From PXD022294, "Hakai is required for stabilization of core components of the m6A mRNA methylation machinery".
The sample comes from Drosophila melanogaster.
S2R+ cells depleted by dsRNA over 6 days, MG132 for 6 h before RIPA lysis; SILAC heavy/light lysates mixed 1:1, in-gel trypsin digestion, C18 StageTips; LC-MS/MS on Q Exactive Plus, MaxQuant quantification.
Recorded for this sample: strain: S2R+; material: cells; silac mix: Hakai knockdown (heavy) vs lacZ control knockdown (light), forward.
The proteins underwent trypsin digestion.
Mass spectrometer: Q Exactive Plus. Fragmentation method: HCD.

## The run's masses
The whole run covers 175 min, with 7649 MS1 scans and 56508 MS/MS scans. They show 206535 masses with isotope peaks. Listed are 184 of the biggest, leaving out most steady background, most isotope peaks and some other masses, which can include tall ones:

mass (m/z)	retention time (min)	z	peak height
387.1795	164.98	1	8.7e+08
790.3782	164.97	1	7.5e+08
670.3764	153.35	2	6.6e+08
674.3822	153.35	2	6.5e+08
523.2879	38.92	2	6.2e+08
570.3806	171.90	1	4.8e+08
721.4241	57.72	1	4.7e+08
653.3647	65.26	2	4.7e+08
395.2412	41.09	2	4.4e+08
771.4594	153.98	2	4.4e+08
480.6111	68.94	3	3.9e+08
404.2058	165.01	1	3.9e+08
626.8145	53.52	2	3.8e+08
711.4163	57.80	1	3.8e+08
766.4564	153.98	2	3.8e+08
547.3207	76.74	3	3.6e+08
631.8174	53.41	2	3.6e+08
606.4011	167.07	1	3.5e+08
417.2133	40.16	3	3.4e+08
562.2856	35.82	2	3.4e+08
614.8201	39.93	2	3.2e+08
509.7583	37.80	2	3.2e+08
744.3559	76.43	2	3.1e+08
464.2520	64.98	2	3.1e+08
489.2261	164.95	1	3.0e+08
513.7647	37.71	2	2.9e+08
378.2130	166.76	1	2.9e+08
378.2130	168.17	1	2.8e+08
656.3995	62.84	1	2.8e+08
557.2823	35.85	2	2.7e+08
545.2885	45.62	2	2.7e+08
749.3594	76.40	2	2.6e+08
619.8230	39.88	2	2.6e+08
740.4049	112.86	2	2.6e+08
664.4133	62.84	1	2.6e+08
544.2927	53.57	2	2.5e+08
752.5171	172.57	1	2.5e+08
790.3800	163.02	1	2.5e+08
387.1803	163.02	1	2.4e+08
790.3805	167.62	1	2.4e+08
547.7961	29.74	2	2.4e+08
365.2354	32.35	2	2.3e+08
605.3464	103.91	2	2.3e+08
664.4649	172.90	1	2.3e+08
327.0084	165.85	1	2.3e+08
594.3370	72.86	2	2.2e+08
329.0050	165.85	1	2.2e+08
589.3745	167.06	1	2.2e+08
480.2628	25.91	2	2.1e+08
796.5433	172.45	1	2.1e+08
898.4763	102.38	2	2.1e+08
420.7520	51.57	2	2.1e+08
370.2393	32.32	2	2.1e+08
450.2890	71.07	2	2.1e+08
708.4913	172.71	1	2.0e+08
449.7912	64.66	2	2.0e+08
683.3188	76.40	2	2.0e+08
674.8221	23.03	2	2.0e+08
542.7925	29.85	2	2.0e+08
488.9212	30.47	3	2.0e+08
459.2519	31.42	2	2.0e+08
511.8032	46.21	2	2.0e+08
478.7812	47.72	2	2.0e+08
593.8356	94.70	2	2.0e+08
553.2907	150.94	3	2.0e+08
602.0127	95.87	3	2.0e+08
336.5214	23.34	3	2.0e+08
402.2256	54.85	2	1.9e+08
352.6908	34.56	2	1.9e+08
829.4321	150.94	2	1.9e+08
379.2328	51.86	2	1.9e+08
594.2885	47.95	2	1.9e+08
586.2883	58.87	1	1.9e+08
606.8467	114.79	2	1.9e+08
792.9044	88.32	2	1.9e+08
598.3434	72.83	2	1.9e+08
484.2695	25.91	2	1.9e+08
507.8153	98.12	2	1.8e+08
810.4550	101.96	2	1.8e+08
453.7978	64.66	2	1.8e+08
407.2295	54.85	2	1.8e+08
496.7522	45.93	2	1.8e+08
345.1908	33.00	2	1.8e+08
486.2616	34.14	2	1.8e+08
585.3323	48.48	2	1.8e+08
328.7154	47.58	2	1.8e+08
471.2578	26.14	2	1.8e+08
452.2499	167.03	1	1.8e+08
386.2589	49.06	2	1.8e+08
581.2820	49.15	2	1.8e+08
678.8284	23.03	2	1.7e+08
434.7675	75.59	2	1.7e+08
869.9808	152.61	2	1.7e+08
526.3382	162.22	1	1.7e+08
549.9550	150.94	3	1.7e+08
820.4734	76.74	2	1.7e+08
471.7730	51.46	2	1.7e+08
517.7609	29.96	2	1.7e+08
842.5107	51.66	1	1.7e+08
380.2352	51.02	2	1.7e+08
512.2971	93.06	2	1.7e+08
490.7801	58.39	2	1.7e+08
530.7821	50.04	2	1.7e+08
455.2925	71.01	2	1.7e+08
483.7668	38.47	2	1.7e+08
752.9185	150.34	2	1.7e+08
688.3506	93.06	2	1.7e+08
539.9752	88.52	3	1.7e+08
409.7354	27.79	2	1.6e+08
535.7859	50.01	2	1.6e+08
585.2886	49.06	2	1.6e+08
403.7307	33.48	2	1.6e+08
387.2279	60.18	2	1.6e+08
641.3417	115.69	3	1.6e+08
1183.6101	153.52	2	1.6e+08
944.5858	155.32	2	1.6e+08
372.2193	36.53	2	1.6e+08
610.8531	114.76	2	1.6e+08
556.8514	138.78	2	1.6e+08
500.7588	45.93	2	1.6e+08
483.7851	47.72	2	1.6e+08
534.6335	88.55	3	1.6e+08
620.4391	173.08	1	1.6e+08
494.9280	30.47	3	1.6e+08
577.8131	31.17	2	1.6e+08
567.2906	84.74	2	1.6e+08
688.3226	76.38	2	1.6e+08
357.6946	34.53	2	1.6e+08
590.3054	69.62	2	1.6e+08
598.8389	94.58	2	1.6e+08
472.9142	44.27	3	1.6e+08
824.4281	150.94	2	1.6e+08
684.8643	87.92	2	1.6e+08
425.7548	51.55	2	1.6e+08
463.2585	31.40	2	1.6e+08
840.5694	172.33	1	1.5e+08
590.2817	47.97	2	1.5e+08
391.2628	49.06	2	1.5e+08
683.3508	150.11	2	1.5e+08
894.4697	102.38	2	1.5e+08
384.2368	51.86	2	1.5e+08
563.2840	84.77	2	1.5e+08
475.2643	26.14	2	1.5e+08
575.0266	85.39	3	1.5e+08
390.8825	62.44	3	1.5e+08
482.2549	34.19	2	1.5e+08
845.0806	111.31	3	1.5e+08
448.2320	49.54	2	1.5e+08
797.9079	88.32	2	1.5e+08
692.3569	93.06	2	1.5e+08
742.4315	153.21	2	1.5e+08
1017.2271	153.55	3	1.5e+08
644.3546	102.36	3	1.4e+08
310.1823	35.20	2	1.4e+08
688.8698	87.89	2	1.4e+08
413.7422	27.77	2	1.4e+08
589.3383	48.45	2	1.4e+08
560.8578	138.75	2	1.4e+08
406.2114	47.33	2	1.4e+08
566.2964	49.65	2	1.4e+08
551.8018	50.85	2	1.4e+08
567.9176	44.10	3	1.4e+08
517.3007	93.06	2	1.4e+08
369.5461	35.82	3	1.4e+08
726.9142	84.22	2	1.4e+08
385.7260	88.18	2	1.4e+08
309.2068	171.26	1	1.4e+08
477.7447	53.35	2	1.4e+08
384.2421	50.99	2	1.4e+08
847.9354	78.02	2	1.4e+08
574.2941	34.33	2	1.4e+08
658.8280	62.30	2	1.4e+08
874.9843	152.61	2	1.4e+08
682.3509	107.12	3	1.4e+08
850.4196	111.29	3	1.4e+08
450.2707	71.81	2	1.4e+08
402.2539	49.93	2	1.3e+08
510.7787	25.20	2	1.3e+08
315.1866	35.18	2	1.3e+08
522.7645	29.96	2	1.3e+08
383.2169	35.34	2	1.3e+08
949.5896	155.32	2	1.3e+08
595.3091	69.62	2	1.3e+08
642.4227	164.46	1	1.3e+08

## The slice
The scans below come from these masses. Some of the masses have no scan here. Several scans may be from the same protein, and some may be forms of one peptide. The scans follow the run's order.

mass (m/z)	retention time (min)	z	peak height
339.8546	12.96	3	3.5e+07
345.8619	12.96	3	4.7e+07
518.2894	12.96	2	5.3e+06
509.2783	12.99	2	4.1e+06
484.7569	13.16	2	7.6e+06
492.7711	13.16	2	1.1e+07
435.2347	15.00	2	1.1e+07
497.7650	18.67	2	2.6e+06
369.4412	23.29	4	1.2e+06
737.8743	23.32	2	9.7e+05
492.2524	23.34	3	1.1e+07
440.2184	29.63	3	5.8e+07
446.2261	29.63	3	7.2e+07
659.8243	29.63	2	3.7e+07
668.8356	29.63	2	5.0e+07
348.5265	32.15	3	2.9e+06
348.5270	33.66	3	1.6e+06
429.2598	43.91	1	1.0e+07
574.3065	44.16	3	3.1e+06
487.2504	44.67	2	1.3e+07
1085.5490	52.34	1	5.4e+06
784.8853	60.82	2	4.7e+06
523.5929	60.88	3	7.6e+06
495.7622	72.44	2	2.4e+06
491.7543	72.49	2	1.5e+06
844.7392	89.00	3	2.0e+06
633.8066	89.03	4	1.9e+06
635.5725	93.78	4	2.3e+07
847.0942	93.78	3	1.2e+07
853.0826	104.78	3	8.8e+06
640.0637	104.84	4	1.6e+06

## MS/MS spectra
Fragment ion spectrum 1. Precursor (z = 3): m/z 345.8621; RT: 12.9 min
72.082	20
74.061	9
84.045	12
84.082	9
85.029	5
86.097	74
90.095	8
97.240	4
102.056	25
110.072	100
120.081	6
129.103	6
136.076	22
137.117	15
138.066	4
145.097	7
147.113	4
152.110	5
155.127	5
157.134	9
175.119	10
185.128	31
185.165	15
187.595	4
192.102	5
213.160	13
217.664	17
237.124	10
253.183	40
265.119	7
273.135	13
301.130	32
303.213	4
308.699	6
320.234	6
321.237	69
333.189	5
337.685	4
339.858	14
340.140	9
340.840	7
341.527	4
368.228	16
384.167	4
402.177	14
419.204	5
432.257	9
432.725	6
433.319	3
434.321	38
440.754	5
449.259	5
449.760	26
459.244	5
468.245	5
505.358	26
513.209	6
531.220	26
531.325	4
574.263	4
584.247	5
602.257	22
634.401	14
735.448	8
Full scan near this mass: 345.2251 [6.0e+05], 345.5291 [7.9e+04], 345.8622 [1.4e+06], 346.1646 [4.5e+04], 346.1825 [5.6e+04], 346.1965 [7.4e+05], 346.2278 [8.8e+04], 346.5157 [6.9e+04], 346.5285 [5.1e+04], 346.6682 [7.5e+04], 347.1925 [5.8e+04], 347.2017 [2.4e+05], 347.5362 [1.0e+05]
Likeliest peptide: HYTEAIK(+8.01)R(+10.01) (99%)
Interpreted peaks:
- 185.128: y1
- 321.237: y2
- 434.321: y3
- 217.664: y3++
- 505.358: y4
- 253.183: y4++
- 634.401: y5
- 735.448: y6
- 368.228: y6++
- 449.760: y7++
- 301.130: b2
- 402.177: b3
- 531.220: b4
- 602.257: b5
- 308.699: y5-H2O++
- 440.754: y7-H2O++
- 384.167: b3-H2O
- 513.209: b4-H2O
- 584.247: b5-H2O
- 273.135: a2
- 574.263: a5
- 339.858: precursor-H2O+++
- 237.124: internal YT-CO
- 265.119: internal YT
- 74.061: imm(T)
- 84.045: imm(E-H2O)
- 86.097: imm(L/I)
- 102.056: imm(E)
- 110.072: imm(H)
- 136.076: imm(Y)

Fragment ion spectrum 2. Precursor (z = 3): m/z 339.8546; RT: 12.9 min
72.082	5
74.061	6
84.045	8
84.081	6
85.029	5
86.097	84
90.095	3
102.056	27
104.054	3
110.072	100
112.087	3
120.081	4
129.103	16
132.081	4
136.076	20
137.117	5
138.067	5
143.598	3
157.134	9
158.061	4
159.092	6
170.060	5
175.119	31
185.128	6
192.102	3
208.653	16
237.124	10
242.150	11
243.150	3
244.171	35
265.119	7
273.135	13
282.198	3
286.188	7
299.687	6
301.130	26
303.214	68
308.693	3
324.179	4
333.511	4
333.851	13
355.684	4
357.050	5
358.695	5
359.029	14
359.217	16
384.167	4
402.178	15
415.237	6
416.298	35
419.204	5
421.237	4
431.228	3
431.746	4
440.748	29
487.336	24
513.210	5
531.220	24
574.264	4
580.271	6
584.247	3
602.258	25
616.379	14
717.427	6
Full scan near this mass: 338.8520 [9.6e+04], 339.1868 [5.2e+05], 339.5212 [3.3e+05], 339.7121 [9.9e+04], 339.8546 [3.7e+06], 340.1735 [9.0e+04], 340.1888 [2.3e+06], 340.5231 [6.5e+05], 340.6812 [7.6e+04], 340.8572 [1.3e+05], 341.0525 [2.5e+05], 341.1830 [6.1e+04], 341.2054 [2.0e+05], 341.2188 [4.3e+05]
Compared with scan 1, the neutral mass is about 18.02 Da lighter. The peaks in common include scan 1's b2, b3, b4 and b5. Moved by the same mass, divided by the ion's charge: scan 1's y2 to 303.214, y3 to 416.298, y3++ to 208.653, y4 to 487.336, y4++ to 244.171.
Likeliest peptide: HYTEAIKR (99%)
Interpreted peaks:
- 175.119: y1
- 303.214: y2
- 416.298: y3
- 208.653: y3++
- 487.336: y4
- 244.171: y4++
- 616.379: y5
- 308.693: y5++
- 717.427: y6
- 359.217: y6++
- 440.748: y7++
- 301.130: b2
- 402.178: b3
- 531.220: b4
- 602.258: b5
- 286.188: y2-NH3
- 143.598: y2-NH3++
- 299.687: y5-H2O++
- 431.746: y7-H2O++
- 384.167: b3-H2O
- 513.210: b4-H2O
- 584.247: b5-H2O
- 273.135: a2
- 574.264: a5
- 333.851: precursor-H2O+++
- 157.134: internal AI-CO
- 185.128: internal AI
- 237.124: internal YT-CO
- 265.119: internal YT
- 74.061: imm(T)
- 84.045: imm(E-H2O)
- 84.081: imm(K-NH3)
- 86.097: imm(L/I)
- 102.056: imm(E)
- 110.072: imm(H)
- 112.087: imm(R-NH3)
- 136.076: imm(Y)

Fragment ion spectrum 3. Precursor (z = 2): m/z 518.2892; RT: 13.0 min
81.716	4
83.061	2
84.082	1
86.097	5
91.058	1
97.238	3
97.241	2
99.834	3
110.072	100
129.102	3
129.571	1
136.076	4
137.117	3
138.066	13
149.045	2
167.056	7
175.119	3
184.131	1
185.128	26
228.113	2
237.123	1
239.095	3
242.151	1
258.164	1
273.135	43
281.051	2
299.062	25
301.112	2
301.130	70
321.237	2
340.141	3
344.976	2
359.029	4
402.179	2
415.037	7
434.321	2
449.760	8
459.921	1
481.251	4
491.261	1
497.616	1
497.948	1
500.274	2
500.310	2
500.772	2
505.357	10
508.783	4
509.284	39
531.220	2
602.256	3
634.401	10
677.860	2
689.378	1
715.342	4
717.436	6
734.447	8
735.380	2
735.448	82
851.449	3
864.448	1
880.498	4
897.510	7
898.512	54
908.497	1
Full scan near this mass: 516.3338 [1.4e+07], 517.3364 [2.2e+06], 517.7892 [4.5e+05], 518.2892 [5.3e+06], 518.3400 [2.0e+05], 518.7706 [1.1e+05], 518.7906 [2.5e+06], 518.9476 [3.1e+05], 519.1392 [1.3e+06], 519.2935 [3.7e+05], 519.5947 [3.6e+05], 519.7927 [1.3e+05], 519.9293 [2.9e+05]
The same neutral mass as scan 1, in a different charge state and at about the same time. Shared peaks include that scan's b5, y1, y2, y3, y4, y5, y6 and y7++.
Likeliest peptide: HYTEAIK(+8.01)R(+10.01) (99%)
Interpreted peaks:
- 185.128: y1
- 321.237: y2
- 434.321: y3
- 505.357: y4
- 634.401: y5
- 735.448: y6
- 898.512: y7
- 449.760: y7++
- 301.130: b2
- 402.179: b3
- 531.220: b4
- 602.256: b5
- 715.342: b6
- 851.449: b7
- 717.436: y6-H2O
- 880.498: y7-H2O
- 273.135: a2
- 509.284: precursor-H2O++
- 86.097: imm(L/I)
- 110.072: imm(H)
- 136.076: imm(Y)

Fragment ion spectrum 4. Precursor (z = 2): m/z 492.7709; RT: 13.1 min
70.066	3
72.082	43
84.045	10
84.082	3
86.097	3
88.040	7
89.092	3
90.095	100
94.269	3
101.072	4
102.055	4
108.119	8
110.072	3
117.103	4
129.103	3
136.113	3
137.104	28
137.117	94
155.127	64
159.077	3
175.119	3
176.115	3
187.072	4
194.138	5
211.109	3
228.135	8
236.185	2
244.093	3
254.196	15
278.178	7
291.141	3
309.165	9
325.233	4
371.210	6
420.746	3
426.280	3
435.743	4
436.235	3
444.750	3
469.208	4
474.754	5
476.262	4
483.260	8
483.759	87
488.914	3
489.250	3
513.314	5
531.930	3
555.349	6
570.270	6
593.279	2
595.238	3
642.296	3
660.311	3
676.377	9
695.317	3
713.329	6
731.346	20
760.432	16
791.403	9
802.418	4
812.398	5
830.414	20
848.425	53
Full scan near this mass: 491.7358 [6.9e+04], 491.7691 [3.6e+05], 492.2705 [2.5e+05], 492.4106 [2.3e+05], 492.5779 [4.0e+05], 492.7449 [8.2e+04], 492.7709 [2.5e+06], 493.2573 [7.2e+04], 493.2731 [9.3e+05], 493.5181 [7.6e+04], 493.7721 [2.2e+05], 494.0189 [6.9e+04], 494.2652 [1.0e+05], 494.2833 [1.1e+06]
Likeliest peptide: K(+8.01)GDYSTAVK(+8.01) (99%)
Interpreted peaks:
- 155.127: y1
- 254.196: y2
- 325.233: y3
- 426.280: y4
- 513.314: y5
- 676.377: y6
- 791.403: y7
- 848.425: y8
- 194.138: b2
- 309.165: b3
- 660.311: b6
- 731.346: b7
- 830.414: b8
- 137.117: y1-H2O
- 236.185: y2-H2O
- 642.296: b6-H2O
- 713.329: b7-H2O
- 812.398: b8-H2O
- 802.418: a8
- 72.082: imm(V)
- 88.040: imm(D)

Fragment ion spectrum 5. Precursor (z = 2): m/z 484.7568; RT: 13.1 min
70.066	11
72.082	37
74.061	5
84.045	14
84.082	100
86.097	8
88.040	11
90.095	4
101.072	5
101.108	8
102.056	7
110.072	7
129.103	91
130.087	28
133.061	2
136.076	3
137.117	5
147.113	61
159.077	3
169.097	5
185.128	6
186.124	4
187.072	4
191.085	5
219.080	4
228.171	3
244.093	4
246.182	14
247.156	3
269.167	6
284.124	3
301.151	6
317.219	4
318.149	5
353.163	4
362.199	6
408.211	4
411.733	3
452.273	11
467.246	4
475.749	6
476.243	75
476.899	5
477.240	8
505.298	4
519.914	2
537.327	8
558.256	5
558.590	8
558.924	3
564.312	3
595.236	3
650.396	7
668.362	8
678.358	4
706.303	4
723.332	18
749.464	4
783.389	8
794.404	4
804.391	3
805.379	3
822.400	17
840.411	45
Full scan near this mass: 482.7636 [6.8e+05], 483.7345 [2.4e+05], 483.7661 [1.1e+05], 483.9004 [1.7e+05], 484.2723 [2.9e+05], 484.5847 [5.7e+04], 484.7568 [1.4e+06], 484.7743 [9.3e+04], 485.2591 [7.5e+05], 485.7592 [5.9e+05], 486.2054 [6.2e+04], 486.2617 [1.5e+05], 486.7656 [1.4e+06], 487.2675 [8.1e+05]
Likeliest peptide: KGDYSTAVK (99%)
Interpreted peaks:
- 147.113: y1
- 246.182: y2
- 317.219: y3
- 505.298: y5
- 668.362: y6
- 783.389: y7
- 840.411: y8
- 186.124: b2
- 301.151: b3
- 723.332: b7
- 822.400: b8
- 129.103: y1-H2O
- 130.087: y1-NH3
- 228.171: y2-H2O
- 169.097: b2-NH3
- 284.124: b3-NH3
- 706.303: b7-NH3
- 353.163: b7-H2O++
- 804.391: b8-H2O
- 805.379: b8-NH3
- 101.108: a1
- 794.404: a8
- 475.749: precursor-H2O++
- 476.243: precursor-NH3++
- 72.082: imm(V)
- 74.061: imm(T)
- 84.082: imm(K-NH3)
- 88.040: imm(D)
- 136.076: imm(Y)

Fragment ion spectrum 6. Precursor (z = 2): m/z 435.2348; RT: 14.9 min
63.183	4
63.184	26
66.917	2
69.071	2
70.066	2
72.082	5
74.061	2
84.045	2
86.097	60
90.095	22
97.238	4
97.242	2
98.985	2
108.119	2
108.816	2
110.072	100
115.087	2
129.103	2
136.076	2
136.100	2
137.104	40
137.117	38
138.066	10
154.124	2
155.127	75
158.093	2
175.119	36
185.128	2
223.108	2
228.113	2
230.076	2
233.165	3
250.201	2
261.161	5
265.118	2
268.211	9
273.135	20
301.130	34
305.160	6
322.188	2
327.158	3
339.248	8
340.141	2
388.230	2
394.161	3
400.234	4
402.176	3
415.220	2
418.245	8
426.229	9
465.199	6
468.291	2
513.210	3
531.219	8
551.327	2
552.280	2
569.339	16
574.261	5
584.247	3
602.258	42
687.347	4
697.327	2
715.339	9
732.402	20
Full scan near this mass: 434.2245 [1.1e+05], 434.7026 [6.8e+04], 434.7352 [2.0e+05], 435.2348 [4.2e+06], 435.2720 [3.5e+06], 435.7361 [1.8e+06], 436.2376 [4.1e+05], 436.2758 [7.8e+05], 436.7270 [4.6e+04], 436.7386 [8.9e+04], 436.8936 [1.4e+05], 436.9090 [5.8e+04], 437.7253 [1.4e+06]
Relative to scan 2, this peptide measures about 148.09 Da lighter. Shared peaks include scan 2's b2, b3, b4 and b5. Shifted by that mass: scan 2's y2 to 155.127 (y1 here), y3 to 268.211 (y2 here), y4 to 339.248 (y3 here), y5 to 468.291 (y4 here), y6 to 569.339 (y5 here).
Likeliest peptide: HYTEAIK(+8.01) (99%)
Interpreted peaks:
- 155.127: y1
- 268.211: y2
- 339.248: y3
- 468.291: y4
- 569.339: y5
- 732.402: y6
- 301.130: b2
- 402.176: b3
- 531.219: b4
- 602.258: b5
- 715.339: b6
- 137.117: y1-H2O
- 250.201: y2-H2O
- 551.327: y5-H2O
- 513.210: b4-H2O
- 584.247: b5-H2O
- 697.327: b6-H2O
- 273.135: a2
- 574.261: a5
- 687.347: a6
- 426.229: precursor-H2O++
- 185.128: internal AI
- 265.118: internal YT
- 394.161: internal YTE
- 415.220: internal TEAI
- 465.199: internal YTEA
- 74.061: imm(T)
- 84.045: imm(E-H2O)
- 86.097: imm(L/I)
- 110.072: imm(H)
- 136.076: imm(Y)

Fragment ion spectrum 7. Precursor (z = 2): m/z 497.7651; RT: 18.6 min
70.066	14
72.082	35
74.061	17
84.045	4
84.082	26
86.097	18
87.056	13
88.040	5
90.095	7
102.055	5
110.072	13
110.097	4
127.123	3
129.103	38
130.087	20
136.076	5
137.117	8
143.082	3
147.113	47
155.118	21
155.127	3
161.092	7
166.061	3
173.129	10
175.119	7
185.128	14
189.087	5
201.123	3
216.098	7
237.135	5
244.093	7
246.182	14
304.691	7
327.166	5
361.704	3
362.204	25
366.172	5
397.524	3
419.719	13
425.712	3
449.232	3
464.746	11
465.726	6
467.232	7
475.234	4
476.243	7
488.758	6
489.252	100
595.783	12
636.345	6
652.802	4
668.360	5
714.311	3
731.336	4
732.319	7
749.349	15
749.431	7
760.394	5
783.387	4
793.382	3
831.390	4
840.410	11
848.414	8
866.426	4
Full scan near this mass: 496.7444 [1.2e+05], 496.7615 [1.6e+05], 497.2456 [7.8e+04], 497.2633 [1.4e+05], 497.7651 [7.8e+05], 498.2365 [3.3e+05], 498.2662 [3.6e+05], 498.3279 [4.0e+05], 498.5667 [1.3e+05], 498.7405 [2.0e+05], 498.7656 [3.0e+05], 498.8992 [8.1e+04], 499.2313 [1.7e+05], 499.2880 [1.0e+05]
Relative to scan 5, this peptide measures about 26.02 Da heavier. Shared peaks include that scan's y1, y2, y6, y7 and y8. Moved by the same mass: scan 5's b3 to 327.166, b7 to 749.349, b8 to 848.414.
Likeliest peptide: (+26.02)-KGDYSTAVK (90%)
Interpreted peaks:
- 147.113: y1
- 246.182: y2
- 668.360: y6
- 783.387: y7
- 840.410: y8
- 155.118: b1
- 327.166: b3
- 749.349: b7
- 848.414: b8
- 129.103: y1-H2O
- 130.087: y1-NH3
- 201.123: y4-NH3++
- 731.336: b7-H2O
- 732.319: b7-NH3
- 366.172: b7-H2O++
- 831.390: b8-NH3
- 127.123: a1
- 488.758: precursor-H2O++
- 489.252: precursor-NH3++
- 161.092: internal ST-CO
- 189.087: internal ST
- 72.082: imm(V)
- 74.061: imm(T)
- 84.082: imm(K-NH3)
- 88.040: imm(D)
- 136.076: imm(Y)

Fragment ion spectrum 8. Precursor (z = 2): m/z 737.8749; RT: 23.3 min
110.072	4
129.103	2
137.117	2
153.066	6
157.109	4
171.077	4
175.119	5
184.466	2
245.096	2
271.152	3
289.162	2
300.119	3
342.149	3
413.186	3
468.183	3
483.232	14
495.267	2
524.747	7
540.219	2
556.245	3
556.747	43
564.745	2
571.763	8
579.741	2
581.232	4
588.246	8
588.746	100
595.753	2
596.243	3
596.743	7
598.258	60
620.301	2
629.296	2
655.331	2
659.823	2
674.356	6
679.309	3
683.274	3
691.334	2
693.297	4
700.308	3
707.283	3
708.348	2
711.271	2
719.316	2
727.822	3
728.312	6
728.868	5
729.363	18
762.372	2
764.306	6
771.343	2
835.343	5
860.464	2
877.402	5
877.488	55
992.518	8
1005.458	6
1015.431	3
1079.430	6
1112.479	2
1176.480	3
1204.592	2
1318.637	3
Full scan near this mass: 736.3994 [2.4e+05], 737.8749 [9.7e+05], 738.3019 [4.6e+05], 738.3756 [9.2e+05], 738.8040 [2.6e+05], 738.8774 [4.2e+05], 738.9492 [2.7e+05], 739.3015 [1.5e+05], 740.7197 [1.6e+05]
Likeliest peptide: RNPDDPKLYSNR (99%)
Interpreted peaks:
- 175.119: y1
- 289.162: y2
- 877.488: y7
- 992.518: y8
- 1204.592: y10
- 1318.637: y11
- 659.823: y11++
- 271.152: b2
- 483.232: b4
- 598.258: b5
- 157.109: y1-H2O
- 860.464: y7-NH3
- 581.232: b5-NH3
- 728.868: precursor-H2O++
- 729.363: precursor-NH3++

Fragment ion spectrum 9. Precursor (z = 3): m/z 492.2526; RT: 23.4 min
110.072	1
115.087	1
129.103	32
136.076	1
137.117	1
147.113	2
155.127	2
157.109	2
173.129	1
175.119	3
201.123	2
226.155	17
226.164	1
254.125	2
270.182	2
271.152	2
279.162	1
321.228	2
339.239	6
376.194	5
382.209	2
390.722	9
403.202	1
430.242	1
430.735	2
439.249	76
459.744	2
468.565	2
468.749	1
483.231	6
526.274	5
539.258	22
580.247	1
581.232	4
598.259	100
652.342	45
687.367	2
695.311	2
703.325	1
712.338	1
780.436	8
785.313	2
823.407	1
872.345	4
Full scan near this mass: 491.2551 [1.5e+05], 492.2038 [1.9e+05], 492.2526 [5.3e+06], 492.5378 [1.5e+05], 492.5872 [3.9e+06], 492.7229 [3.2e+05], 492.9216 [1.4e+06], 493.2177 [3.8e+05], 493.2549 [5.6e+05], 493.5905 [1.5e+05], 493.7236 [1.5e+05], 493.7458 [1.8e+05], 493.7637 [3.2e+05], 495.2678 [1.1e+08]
Same neutral mass as scan 8, at another charge and at about the same time. The peaks in common include scan 8's b2, b4, b5 and y1.
Likeliest peptide: RNPDDPKLYSNR (99%)
Interpreted peaks:
- 175.119: y1
- 376.194: y3
- 539.258: y4
- 652.342: y5
- 780.436: y6
- 390.722: y6++
- 439.249: y7++
- 271.152: b2
- 483.231: b4
- 598.259: b5
- 695.311: b6
- 823.407: b7
- 468.749: b8++
- 157.109: y1-H2O
- 382.209: y6-NH3++
- 430.242: y7-H2O++
- 430.735: y7-NH3++
- 254.125: b2-NH3
- 580.247: b5-H2O
- 581.232: b5-NH3
- 403.202: b7-H2O++
- 459.744: b8-H2O++
- 226.155: internal PK
- 339.239: internal PKL
- 136.076: imm(Y)

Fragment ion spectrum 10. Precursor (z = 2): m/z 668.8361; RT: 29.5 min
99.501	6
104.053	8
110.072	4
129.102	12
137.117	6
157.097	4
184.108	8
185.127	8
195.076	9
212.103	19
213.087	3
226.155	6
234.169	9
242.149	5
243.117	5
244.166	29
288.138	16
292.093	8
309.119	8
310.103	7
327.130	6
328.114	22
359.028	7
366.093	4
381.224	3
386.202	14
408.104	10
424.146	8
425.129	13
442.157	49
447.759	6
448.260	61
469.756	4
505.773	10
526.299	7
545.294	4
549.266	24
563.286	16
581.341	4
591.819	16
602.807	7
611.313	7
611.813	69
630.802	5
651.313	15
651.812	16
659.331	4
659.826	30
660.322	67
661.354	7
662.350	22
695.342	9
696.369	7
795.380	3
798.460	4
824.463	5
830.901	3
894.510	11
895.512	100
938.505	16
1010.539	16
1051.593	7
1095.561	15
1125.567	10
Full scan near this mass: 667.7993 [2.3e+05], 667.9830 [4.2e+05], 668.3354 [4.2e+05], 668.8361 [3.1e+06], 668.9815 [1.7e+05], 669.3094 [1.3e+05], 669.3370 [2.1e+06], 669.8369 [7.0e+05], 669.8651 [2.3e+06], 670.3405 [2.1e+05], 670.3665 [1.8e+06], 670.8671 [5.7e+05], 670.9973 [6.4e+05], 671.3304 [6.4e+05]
Likeliest peptide: NPDDPK(+8.01)LYSNR(+10.01) (99%)
Interpreted peaks:
- 185.127: y1
- 386.202: y3
- 549.266: y4
- 662.350: y5
- 798.460: y6
- 895.512: y7
- 448.260: y7++
- 1010.539: y8
- 505.773: y8++
- 1125.567: y9
- 563.286: y9++
- 611.813: y10++
- 212.103: b2
- 327.130: b3
- 442.157: b4
- 602.807: y10-H2O++
- 195.076: b2-NH3
- 309.119: b3-H2O
- 310.103: b3-NH3
- 424.146: b4-H2O
- 425.129: b4-NH3
- 184.108: a2
- 659.826: precursor-H2O++
- 660.322: precursor-NH3++
- 213.087: internal PD
- 234.169: internal PK(+8.01)
- 328.114: internal PDD

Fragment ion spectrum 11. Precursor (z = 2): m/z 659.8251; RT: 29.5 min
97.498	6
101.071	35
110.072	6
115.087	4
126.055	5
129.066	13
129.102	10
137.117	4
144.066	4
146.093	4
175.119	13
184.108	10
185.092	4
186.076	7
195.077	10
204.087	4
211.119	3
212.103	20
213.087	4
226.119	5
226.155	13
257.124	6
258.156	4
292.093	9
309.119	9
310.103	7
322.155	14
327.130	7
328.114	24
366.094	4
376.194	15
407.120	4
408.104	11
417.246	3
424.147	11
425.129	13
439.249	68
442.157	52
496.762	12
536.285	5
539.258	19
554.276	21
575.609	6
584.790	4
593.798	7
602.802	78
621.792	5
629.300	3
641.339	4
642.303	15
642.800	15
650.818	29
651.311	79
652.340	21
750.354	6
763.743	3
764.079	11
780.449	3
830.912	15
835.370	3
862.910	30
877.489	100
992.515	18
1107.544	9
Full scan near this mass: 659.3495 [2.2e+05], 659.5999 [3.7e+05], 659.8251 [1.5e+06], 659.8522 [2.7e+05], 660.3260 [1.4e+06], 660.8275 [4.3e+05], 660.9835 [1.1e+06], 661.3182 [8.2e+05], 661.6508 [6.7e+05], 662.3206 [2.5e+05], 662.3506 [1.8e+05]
Compared with scan 8, this peptide measures about 156.10 Da lighter. Recurring here: that scan's y1, y7 and y8. Moved by the same mass: scan 8's b4 to 327.130 (b3 here), b5 to 442.157 (b4 here).
Likeliest peptide: NPDDPKLYSNR (99%)
Interpreted peaks:
- 175.119: y1
- 376.194: y3
- 539.258: y4
- 652.340: y5
- 877.489: y7
- 439.249: y7++
- 992.515: y8
- 496.762: y8++
- 1107.544: y9
- 554.276: y9++
- 602.802: y10++
- 212.103: b2
- 327.130: b3
- 442.157: b4
- 593.798: y10-H2O++
- 195.077: b2-NH3
- 309.119: b3-H2O
- 310.103: b3-NH3
- 424.147: b4-H2O
- 425.129: b4-NH3
- 184.108: a2
- 650.818: precursor-H2O++
- 651.311: precursor-NH3++
- 185.092: internal PD-CO
- 213.087: internal PD
- 226.155: internal PK
- 328.114: internal PDD

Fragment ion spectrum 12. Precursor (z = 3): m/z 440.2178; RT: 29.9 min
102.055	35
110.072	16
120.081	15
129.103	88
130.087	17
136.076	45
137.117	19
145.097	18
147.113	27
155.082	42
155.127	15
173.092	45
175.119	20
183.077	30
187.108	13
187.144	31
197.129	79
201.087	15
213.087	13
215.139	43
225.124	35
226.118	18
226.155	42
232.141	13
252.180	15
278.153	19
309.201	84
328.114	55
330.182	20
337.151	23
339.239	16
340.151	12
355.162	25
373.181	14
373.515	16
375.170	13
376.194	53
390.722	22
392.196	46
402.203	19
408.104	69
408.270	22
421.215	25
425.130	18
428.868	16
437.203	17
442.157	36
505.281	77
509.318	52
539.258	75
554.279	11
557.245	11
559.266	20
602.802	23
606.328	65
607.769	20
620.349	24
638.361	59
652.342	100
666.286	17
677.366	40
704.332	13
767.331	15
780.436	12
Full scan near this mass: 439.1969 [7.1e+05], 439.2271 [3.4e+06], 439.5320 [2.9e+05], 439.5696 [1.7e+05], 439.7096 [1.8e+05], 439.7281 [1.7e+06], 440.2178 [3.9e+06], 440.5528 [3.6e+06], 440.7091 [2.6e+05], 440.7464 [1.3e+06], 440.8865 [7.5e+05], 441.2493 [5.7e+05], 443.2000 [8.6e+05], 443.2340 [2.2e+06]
The same neutral mass as scan 11, at another charge and at about the same time. The peaks in common include scan 11's b4, y1, y3, y4, y5, y9++ and y10++.
Likeliest peptide: NPDDPKLYSNR (99%)
Interpreted peaks:
- 175.119: y1
- 376.194: y3
- 539.258: y4
- 652.342: y5
- 780.436: y6
- 390.722: y6++
- 554.279: y9++
- 602.802: y10++
- 402.203: y10+++
- 442.157: b4
- 425.130: b4-NH3
- 328.114: internal PDD
- 339.239: internal PKL
- 136.076: imm(Y)

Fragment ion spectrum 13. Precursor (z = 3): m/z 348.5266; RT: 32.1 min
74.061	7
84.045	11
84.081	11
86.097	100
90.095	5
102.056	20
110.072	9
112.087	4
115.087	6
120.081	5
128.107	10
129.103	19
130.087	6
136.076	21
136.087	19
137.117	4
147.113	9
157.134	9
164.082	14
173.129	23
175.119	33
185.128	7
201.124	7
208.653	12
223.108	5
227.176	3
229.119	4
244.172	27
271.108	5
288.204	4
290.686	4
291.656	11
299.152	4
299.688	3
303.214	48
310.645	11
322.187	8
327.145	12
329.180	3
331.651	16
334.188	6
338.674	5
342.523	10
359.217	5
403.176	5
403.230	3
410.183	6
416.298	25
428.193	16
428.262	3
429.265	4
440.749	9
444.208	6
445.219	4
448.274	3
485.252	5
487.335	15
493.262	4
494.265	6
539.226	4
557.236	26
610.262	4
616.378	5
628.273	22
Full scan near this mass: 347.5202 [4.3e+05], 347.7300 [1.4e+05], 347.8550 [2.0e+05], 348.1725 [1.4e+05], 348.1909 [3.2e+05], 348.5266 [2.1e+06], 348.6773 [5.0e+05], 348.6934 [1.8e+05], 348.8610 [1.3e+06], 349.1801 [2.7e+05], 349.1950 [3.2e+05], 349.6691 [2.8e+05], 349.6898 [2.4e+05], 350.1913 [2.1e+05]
Compared with scan 2, the neutral mass is about 26.02 Da heavier. Shared peaks include scan 2's y2, y3, y3++, y4, y4++, y5, y6++ and y7++. Moved by the same mass: scan 2's b2 to 327.145, b3 to 428.193, b4 to 557.236, b5 to 628.273.
Likeliest peptide: (+26.02)-HYTEAIKR (90%)
Interpreted peaks:
- 175.119: y1
- 303.214: y2
- 416.298: y3
- 208.653: y3++
- 487.335: y4
- 244.172: y4++
- 616.378: y5
- 359.217: y6++
- 440.749: y7++
- 164.082: b1
- 327.145: b2
- 428.193: b3
- 557.236: b4
- 628.273: b5
- 299.688: y5-H2O++
- 410.183: b3-H2O
- 539.226: b4-H2O
- 610.262: b5-H2O
- 136.087: a1
- 299.152: a2
- 342.523: precursor-H2O+++
- 157.134: internal AI-CO
- 185.128: internal AI
- 74.061: imm(T)
- 84.045: imm(E-H2O)
- 84.081: imm(K-NH3)
- 86.097: imm(L/I)
- 102.056: imm(E)
- 110.072: imm(H)
- 112.087: imm(R-NH3)
- 136.076: imm(Y)

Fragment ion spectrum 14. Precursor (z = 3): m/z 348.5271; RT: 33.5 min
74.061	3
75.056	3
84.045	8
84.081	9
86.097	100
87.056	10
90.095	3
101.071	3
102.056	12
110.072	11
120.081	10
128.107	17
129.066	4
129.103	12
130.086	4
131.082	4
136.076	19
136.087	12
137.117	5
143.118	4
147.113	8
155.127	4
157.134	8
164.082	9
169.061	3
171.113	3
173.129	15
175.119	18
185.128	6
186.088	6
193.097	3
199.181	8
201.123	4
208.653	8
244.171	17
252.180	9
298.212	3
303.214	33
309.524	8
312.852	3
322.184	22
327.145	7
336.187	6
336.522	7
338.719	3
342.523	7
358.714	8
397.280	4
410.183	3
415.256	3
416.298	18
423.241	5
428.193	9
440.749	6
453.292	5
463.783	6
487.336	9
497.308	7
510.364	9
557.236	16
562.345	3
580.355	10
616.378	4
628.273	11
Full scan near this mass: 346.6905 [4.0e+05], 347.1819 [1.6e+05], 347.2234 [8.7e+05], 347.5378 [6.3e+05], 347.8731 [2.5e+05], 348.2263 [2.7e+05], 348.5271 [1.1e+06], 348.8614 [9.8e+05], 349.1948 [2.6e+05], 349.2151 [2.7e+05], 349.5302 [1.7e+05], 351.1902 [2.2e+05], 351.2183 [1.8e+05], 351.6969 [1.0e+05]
Same precursor as scan 13. Recurring here: that scan's y1, y2, y3, y3++, y4, y4++, y5 and y7++.
Likeliest peptide: (+26.02)-HYTEAIKR (90%)
Interpreted peaks:
- 175.119: y1
- 303.214: y2
- 416.298: y3
- 208.653: y3++
- 487.336: y4
- 244.171: y4++
- 616.378: y5
- 440.749: y7++
- 164.082: b1
- 327.145: b2
- 428.193: b3
- 557.236: b4
- 628.273: b5
- 410.183: b3-H2O
- 136.087: a1
- 342.523: precursor-H2O+++
- 157.134: internal AI-CO
- 185.128: internal AI
- 74.061: imm(T)
- 84.045: imm(E-H2O)
- 84.081: imm(K-NH3)
- 86.097: imm(L/I)
- 102.056: imm(E)
- 110.072: imm(H)
- 136.076: imm(Y)

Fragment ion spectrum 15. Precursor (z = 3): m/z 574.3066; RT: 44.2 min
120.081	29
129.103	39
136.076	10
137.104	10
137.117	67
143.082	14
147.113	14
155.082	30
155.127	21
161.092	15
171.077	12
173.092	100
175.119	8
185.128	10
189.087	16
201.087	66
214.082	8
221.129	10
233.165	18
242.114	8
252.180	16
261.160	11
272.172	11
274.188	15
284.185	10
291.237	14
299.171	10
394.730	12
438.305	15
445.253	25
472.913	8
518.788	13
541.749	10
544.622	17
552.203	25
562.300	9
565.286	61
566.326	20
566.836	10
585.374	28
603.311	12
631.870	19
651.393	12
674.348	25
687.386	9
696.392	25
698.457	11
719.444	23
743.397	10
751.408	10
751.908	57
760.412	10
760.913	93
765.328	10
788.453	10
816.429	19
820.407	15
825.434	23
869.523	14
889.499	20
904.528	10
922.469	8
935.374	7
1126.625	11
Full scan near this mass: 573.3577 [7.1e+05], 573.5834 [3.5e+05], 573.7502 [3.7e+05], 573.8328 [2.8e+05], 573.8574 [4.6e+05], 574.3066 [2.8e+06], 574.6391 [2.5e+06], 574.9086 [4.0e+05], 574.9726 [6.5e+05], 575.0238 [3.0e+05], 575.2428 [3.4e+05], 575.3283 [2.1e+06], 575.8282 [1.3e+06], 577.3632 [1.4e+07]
Likeliest peptide: AEEEK(+8.01)EQGNLFFK(+8.01)K(+8.01) (99%)
Interpreted peaks:
- 155.127: y1
- 291.237: y2
- 438.305: y3
- 585.374: y4
- 698.457: y5
- 869.523: y7
- 1126.625: y9
- 631.870: y10++
- 696.392: y11++
- 760.913: y12++
- 825.434: y13++
- 201.087: b2
- 137.117: y1-H2O
- 687.386: y11-H2O++
- 751.908: y12-H2O++
- 816.429: y13-H2O++
- 173.092: a2
- 233.165: internal LF-CO
- 261.160: internal LF
- 284.185: internal FK(+8.01)
- 120.081: imm(F)

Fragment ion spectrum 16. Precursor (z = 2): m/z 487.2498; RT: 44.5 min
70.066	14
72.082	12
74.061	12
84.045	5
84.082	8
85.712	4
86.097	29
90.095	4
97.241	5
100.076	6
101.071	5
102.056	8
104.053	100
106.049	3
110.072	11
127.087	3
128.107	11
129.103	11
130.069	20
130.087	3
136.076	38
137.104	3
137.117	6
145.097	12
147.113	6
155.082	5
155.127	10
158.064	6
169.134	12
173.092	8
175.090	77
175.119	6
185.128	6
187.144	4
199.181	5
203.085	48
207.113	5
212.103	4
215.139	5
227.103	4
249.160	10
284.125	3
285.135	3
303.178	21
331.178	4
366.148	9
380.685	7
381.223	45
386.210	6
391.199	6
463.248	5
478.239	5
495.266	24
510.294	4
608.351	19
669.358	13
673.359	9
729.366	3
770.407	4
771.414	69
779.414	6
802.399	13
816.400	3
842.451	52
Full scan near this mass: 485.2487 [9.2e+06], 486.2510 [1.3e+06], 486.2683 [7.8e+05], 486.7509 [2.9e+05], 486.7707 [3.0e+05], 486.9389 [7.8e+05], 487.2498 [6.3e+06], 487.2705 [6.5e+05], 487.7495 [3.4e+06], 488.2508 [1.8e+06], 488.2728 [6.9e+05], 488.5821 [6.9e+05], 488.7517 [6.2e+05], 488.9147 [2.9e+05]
Likeliest peptide: MAYINPEK(+8.01) (99%)
Interpreted peaks:
- 155.127: y1
- 381.223: y3
- 495.266: y4
- 608.351: y5
- 771.414: y6
- 386.210: y6++
- 842.451: y7
- 203.085: b2
- 366.148: b3
- 137.117: y1-H2O
- 175.090: a2
- 478.239: precursor-H2O++
- 212.103: internal NP
- 227.103: internal PE
- 391.199: internal YIN
- 70.066: imm(P)
- 84.045: imm(E-H2O)
- 86.097: imm(L/I)
- 102.056: imm(E)
- 104.053: imm(M)
- 136.076: imm(Y)

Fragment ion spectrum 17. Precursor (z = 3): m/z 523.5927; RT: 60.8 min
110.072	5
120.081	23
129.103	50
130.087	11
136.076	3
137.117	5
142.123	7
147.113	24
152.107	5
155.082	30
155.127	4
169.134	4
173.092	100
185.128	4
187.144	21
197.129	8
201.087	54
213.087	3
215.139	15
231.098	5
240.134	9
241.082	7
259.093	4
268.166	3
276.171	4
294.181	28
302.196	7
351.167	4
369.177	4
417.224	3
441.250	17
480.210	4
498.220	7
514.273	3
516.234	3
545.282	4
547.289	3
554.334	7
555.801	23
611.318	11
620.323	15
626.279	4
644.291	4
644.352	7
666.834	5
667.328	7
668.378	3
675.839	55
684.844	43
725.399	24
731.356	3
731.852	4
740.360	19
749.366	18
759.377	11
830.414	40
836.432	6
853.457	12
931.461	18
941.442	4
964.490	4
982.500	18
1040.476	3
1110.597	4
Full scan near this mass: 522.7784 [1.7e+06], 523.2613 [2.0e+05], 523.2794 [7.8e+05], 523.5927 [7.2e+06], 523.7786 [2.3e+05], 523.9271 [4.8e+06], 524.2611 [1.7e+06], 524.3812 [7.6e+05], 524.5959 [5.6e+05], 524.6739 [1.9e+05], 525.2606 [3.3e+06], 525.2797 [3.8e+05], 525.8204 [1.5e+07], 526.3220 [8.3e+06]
Against scan 15, the neutral mass is about 152.14 Da lighter. Recurring here: that scan's b2. Shifted by that mass, divided by the ion's charge: scan 15's y10++ to 555.801 (y9++ here), y11++ to 620.323 (y10++ here), y12++ to 684.844 (y11++ here), y13++ to 749.366 (y12++ here).
Likeliest peptide: AEEEKEQGNLFFK (99%)
Interpreted peaks:
- 147.113: y1
- 294.181: y2
- 441.250: y3
- 554.334: y4
- 668.378: y5
- 725.399: y6
- 853.457: y7
- 982.500: y8
- 1110.597: y9
- 555.801: y9++
- 620.323: y10++
- 684.844: y11++
- 749.366: y12++
- 201.087: b2
- 129.103: y1-H2O
- 130.087: y1-NH3
- 276.171: y2-H2O
- 836.432: y7-NH3
- 964.490: y8-H2O
- 547.289: y9-NH3++
- 611.318: y10-H2O++
- 675.839: y11-H2O++
- 740.360: y12-H2O++
- 173.092: a2
- 231.098: internal EE-CO
- 241.082: internal EE-H2O
- 259.093: internal EE
- 516.234: internal EEEK
- 120.081: imm(F)

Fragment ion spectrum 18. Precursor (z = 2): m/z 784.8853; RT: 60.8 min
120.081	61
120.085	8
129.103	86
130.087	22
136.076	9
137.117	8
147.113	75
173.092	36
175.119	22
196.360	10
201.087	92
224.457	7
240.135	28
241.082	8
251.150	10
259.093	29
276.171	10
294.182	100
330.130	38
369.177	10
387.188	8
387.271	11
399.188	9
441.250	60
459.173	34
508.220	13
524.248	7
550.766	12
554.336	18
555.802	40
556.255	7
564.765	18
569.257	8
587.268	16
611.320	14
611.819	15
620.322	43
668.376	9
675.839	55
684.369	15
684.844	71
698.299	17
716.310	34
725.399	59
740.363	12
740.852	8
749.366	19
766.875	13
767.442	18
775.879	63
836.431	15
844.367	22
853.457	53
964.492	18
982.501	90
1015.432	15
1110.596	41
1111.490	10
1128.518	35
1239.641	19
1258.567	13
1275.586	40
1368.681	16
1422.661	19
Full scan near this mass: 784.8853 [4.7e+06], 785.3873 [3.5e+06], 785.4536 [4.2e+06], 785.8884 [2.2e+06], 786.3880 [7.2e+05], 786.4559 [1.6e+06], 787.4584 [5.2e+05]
The same neutral mass as scan 17, in a different charge state and at about the same time. Shared peaks include that scan's y6, y7, y8, y9, y9++, y10++, y11++ and y12++.
Likeliest peptide: AEEEKEQGNLFFK (99%)
Interpreted peaks:
- 147.113: y1
- 294.182: y2
- 441.250: y3
- 554.336: y4
- 668.376: y5
- 725.399: y6
- 853.457: y7
- 982.501: y8
- 1110.596: y9
- 555.802: y9++
- 1239.641: y10
- 620.322: y10++
- 1368.681: y11
- 684.844: y11++
- 749.366: y12++
- 201.087: b2
- 330.130: b3
- 459.173: b4
- 587.268: b5
- 716.310: b6
- 844.367: b7
- 1015.432: b9
- 508.220: b9++
- 1128.518: b10
- 564.765: b10++
- 1275.586: b11
- 1422.661: b12
- 129.103: y1-H2O
- 130.087: y1-NH3
- 276.171: y2-H2O
- 836.431: y7-NH3
- 964.492: y8-H2O
- 611.320: y10-H2O++
- 675.839: y11-H2O++
- 740.363: y12-H2O++
- 740.852: y12-NH3++
- 569.257: b5-H2O
- 698.299: b6-H2O
- 1111.490: b10-NH3
- 1258.567: b11-NH3
- 173.092: a2
- 775.879: precursor-H2O++
- 241.082: internal EE-H2O
- 259.093: internal EE
- 369.177: internal EEK-H2O
- 387.188: internal EEK
- 120.081: imm(F)
- 611.819: y10-H2O++ 13C

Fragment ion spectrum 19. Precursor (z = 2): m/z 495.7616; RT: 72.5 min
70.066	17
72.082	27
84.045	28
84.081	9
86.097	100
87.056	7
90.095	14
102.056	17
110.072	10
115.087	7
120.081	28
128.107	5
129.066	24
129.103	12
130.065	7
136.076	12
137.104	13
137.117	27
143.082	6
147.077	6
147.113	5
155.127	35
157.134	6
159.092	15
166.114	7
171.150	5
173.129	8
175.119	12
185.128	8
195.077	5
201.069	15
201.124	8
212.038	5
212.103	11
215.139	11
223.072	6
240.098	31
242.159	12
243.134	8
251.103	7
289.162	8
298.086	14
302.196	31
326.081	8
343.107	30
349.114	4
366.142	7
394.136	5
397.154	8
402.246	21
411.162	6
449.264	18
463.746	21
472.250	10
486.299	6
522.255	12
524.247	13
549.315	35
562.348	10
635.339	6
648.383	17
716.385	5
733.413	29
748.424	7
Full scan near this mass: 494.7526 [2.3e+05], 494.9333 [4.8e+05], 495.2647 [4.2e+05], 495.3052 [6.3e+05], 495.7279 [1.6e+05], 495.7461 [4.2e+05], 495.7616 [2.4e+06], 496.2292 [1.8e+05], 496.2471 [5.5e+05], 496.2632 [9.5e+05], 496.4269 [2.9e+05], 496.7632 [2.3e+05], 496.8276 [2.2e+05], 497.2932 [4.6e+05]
Likeliest peptide: EQGNLFFK(+8.01) (99%)
Interpreted peaks:
- 155.127: y1
- 302.196: y2
- 449.264: y3
- 562.348: y4
- 733.413: y6
- 137.117: y1-H2O
- 716.385: y6-NH3
- 240.098: b2-H2O
- 411.162: b4-H2O
- 524.247: b5-H2O
- 102.056: a1
- 84.045: imm(E-H2O)
- 86.097: imm(L/I)
- 87.056: imm(N)
- 120.081: imm(F)

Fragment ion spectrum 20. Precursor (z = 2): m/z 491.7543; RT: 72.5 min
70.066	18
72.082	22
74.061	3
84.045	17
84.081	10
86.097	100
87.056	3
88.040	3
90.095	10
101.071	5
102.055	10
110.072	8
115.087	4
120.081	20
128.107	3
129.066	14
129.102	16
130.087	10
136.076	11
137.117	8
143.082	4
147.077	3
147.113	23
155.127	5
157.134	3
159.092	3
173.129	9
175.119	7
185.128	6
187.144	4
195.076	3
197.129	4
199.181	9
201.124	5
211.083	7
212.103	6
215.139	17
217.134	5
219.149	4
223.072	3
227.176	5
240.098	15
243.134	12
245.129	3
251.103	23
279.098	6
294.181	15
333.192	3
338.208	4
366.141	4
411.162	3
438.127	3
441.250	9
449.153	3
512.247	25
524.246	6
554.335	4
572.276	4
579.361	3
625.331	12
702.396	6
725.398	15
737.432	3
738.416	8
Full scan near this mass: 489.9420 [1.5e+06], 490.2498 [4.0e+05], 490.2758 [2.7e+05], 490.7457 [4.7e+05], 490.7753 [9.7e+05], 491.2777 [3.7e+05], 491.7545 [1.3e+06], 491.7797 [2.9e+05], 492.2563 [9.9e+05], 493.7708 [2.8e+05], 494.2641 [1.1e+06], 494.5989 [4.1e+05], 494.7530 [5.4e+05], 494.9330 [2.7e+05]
Compared with scan 19, this peptide measures about 8.01 Da lighter. Shifted by that mass: scan 19's y1 to 147.113, y2 to 294.181, y3 to 441.250, y4 to 554.335, y6 to 725.398.
Likeliest peptide: EQGNLFFK (90%)
Interpreted peaks:
- 147.113: y1
- 294.181: y2
- 441.250: y3
- 554.335: y4
- 725.398: y6
- 129.102: y1-H2O
- 130.087: y1-NH3
- 240.098: b2-H2O
- 411.162: b4-H2O
- 524.246: b5-H2O
- 102.055: a1
- 84.045: imm(E-H2O)
- 84.081: imm(K-NH3)
- 86.097: imm(L/I)
- 87.056: imm(N)
- 101.071: imm(Q)
- 120.081: imm(F)

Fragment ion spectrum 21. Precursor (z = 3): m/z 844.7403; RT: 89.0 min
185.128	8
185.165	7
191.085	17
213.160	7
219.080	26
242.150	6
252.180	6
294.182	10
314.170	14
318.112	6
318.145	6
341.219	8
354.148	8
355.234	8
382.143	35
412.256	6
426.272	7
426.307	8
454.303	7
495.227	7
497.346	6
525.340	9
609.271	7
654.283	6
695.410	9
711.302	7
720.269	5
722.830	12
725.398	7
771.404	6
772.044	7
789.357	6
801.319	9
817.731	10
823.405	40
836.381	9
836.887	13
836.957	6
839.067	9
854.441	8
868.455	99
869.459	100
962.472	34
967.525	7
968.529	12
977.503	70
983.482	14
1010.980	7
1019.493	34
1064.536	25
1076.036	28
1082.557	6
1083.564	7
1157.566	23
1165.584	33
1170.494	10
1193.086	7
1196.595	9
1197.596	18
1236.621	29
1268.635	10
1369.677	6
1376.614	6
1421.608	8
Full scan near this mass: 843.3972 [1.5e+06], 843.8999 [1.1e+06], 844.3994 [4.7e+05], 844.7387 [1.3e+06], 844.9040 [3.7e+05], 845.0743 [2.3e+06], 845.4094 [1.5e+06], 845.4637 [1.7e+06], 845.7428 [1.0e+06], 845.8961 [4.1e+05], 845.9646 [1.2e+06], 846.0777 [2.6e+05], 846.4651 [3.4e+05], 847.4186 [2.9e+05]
Likeliest peptide: M(+15.99)AYINPEKAEEEKEQ(+0.98)GNLFFK (95%)
Interpreted peaks:
- 294.182: y2
- 725.398: y6
- 854.441: y7
- 983.482: y8
- 962.472: y16++
- 1019.493: y17++
- 1076.036: y18++
- 1157.566: y19++
- 772.044: y19+++
- 1193.086: y20++
- 219.080: b2
- 382.143: b3
- 495.227: b4
- 609.271: b5
- 1010.980: y17-NH3++
- 318.145: b3-CH4SO
- 191.085: a2
- 354.148: a3
- 823.405: precursor-CH4SO+++
- 839.067: precursor-NH3+++

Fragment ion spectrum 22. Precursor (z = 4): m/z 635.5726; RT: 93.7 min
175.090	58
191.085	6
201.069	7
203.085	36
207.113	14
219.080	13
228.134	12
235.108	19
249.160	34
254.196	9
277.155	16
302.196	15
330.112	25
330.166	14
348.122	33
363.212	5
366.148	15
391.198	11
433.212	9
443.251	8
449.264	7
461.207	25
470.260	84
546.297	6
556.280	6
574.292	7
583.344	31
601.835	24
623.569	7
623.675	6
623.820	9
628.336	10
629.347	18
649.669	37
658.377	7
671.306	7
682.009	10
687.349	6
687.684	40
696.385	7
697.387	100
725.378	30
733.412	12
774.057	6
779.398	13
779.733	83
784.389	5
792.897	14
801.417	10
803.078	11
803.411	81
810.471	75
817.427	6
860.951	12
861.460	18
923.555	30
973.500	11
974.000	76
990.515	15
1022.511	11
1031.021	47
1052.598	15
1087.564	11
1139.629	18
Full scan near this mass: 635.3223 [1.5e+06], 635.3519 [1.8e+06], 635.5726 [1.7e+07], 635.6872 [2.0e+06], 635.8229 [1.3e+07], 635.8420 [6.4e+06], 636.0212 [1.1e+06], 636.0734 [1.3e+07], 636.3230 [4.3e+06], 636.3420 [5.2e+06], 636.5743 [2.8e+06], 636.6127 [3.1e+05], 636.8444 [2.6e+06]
Compared with scan 19, the neutral mass is about 1548.75 Da heavier. Shared peaks include that scan's y2, y3 and y6.
Likeliest peptide: MAYINPEK(+8.01)AEEEK(+8.01)EQGNLFFK(+8.01) (99%)
Interpreted peaks:
- 302.196: y2
- 449.264: y3
- 733.412: y6
- 990.515: y8
- 628.336: y10++
- 792.897: y13++
- 860.951: y14++
- 974.000: y16++
- 649.669: y16+++
- 1031.021: y17++
- 687.684: y17+++
- 1087.564: y18++
- 725.378: y18+++
- 779.733: y19+++
- 803.411: y20+++
- 203.085: b2
- 366.148: b3
- 784.389: y13-NH3++
- 1022.511: y17-NH3++
- 175.090: a2
- 207.113: internal AY-CO
- 228.134: internal IN
- 235.108: internal AY
- 249.160: internal YI-CO
- 277.155: internal YI
- 363.212: internal PEK(+8.01)
- 391.198: internal YIN
- 861.460: y14++ 13C

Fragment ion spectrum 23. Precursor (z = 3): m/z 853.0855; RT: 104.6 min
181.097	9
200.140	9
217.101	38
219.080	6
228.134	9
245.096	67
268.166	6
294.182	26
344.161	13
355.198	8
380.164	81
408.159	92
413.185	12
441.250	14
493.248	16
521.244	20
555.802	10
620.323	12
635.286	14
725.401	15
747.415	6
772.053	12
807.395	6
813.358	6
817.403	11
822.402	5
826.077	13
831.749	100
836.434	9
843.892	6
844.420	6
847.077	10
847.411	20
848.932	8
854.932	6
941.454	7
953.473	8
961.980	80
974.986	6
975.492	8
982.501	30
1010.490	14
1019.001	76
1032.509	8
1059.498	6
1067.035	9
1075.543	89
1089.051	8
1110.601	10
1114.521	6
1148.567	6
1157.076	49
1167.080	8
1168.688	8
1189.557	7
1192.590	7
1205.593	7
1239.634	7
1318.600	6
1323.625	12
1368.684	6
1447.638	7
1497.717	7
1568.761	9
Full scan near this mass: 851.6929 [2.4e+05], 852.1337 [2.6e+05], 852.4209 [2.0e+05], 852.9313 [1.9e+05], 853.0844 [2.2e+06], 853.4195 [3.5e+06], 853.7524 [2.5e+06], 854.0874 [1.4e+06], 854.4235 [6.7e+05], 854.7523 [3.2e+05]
Against scan 17, the neutral mass is about 988.48 Da heavier. Recurring here: scan 17's y2, y3, y6, y8, y9, y9++ and y10++. Moved by the same mass: scan 17's b2 to 1189.557 (b10 here).
Likeliest peptide: (+26.02)-M(+15.99)AYINPEKAEEEKEQGNLFFK (85%)
Interpreted peaks:
- 294.182: y2
- 441.250: y3
- 725.401: y6
- 982.501: y8
- 1110.601: y9
- 555.802: y9++
- 1239.634: y10
- 620.323: y10++
- 1368.684: y11
- 1497.717: y12
- 1568.761: y13
- 848.932: y14++
- 961.980: y16++
- 1019.001: y17++
- 1075.543: y18++
- 1157.076: y19++
- 1192.590: y20++
- 245.096: b2
- 408.159: b3
- 521.244: b4
- 635.286: b5
- 1189.557: b10
- 1318.600: b11
- 1447.638: b12
- 836.434: y7-NH3
- 953.473: y16-NH3++
- 1010.490: y17-NH3++
- 1067.035: y18-NH3++
- 1148.567: y19-NH3++
- 181.097: b2-CH4SO
- 344.161: b3-CH4SO
- 843.892: b14-H2O++
- 217.101: a2
- 380.164: a3
- 493.248: a4
- 831.749: precursor-CH4SO+++
- 847.077: precursor-H2O+++
- 847.411: precursor-NH3+++
- 200.140: internal KA
- 228.134: internal IN
- 355.198: internal PEK

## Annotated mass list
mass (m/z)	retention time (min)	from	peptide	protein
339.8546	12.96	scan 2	HYTEAIKR	Stip1
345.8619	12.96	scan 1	HYTEAIK(+8.01)R(+10.01)	Stip1
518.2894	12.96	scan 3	HYTEAIK(+8.01)R(+10.01)	Stip1
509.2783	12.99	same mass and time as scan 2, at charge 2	HYTEAIKR	Stip1
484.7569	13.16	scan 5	KGDYSTAVK	Stip1
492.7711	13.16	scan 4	K(+8.01)GDYSTAVK(+8.01)	Stip1
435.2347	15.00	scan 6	HYTEAIK(+8.01)	Stip1
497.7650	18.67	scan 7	(+26.02)-KGDYSTAVK	Stip1
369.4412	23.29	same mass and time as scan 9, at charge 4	RNPDDPKLYSNR	Stip1
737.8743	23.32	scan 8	RNPDDPKLYSNR	Stip1
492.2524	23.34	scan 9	RNPDDPKLYSNR	Stip1
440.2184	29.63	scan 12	NPDDPKLYSNR	Stip1
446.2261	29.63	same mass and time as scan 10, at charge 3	NPDDPK(+8.01)LYSNR(+10.01)	Stip1
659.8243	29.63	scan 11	NPDDPKLYSNR	Stip1
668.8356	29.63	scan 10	NPDDPK(+8.01)LYSNR(+10.01)	Stip1
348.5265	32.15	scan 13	(+26.02)-HYTEAIKR	Stip1
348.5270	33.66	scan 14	(+26.02)-HYTEAIKR	Stip1
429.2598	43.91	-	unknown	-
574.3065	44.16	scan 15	AEEEK(+8.01)EQGNLFFK(+8.01)K(+8.01)	Stip1
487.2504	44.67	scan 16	MAYINPEK(+8.01)	Stip1
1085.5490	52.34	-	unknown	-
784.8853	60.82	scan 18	AEEEKEQGNLFFK	Stip1
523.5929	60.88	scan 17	AEEEKEQGNLFFK	Stip1
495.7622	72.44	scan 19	EQGNLFFK(+8.01)	Stip1
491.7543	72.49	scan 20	EQGNLFFK	Stip1
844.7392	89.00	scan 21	M(+15.99)AYINPEKAEEEKEQ(+0.98)GNLFFK	Stip1
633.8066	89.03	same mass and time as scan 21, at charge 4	M(+15.99)AYINPEKAEEEKEQ(+0.98)GNLFFK	Stip1
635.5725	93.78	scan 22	MAYINPEK(+8.01)AEEEK(+8.01)EQGNLFFK(+8.01)	Stip1
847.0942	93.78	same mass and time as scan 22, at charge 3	MAYINPEK(+8.01)AEEEK(+8.01)EQGNLFFK(+8.01)	Stip1
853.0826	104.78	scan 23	(+26.02)-M(+15.99)AYINPEKAEEEKEQGNLFFK	Stip1
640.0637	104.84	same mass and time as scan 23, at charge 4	(+26.02)-M(+15.99)AYINPEKAEEEKEQGNLFFK	Stip1

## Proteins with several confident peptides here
- Scans 1, 2, 3, 4, 5, 6, 7, 8, 9, 10, 11, 12, 13, 14, 15, 16, 17, 18, 19, 20, 21, 22 and 23: 10 peptides of Stress-induced-phosphoprotein 1 (Stip1, Q9VPN5). These scans cover residues 302-350 of its 490 residues.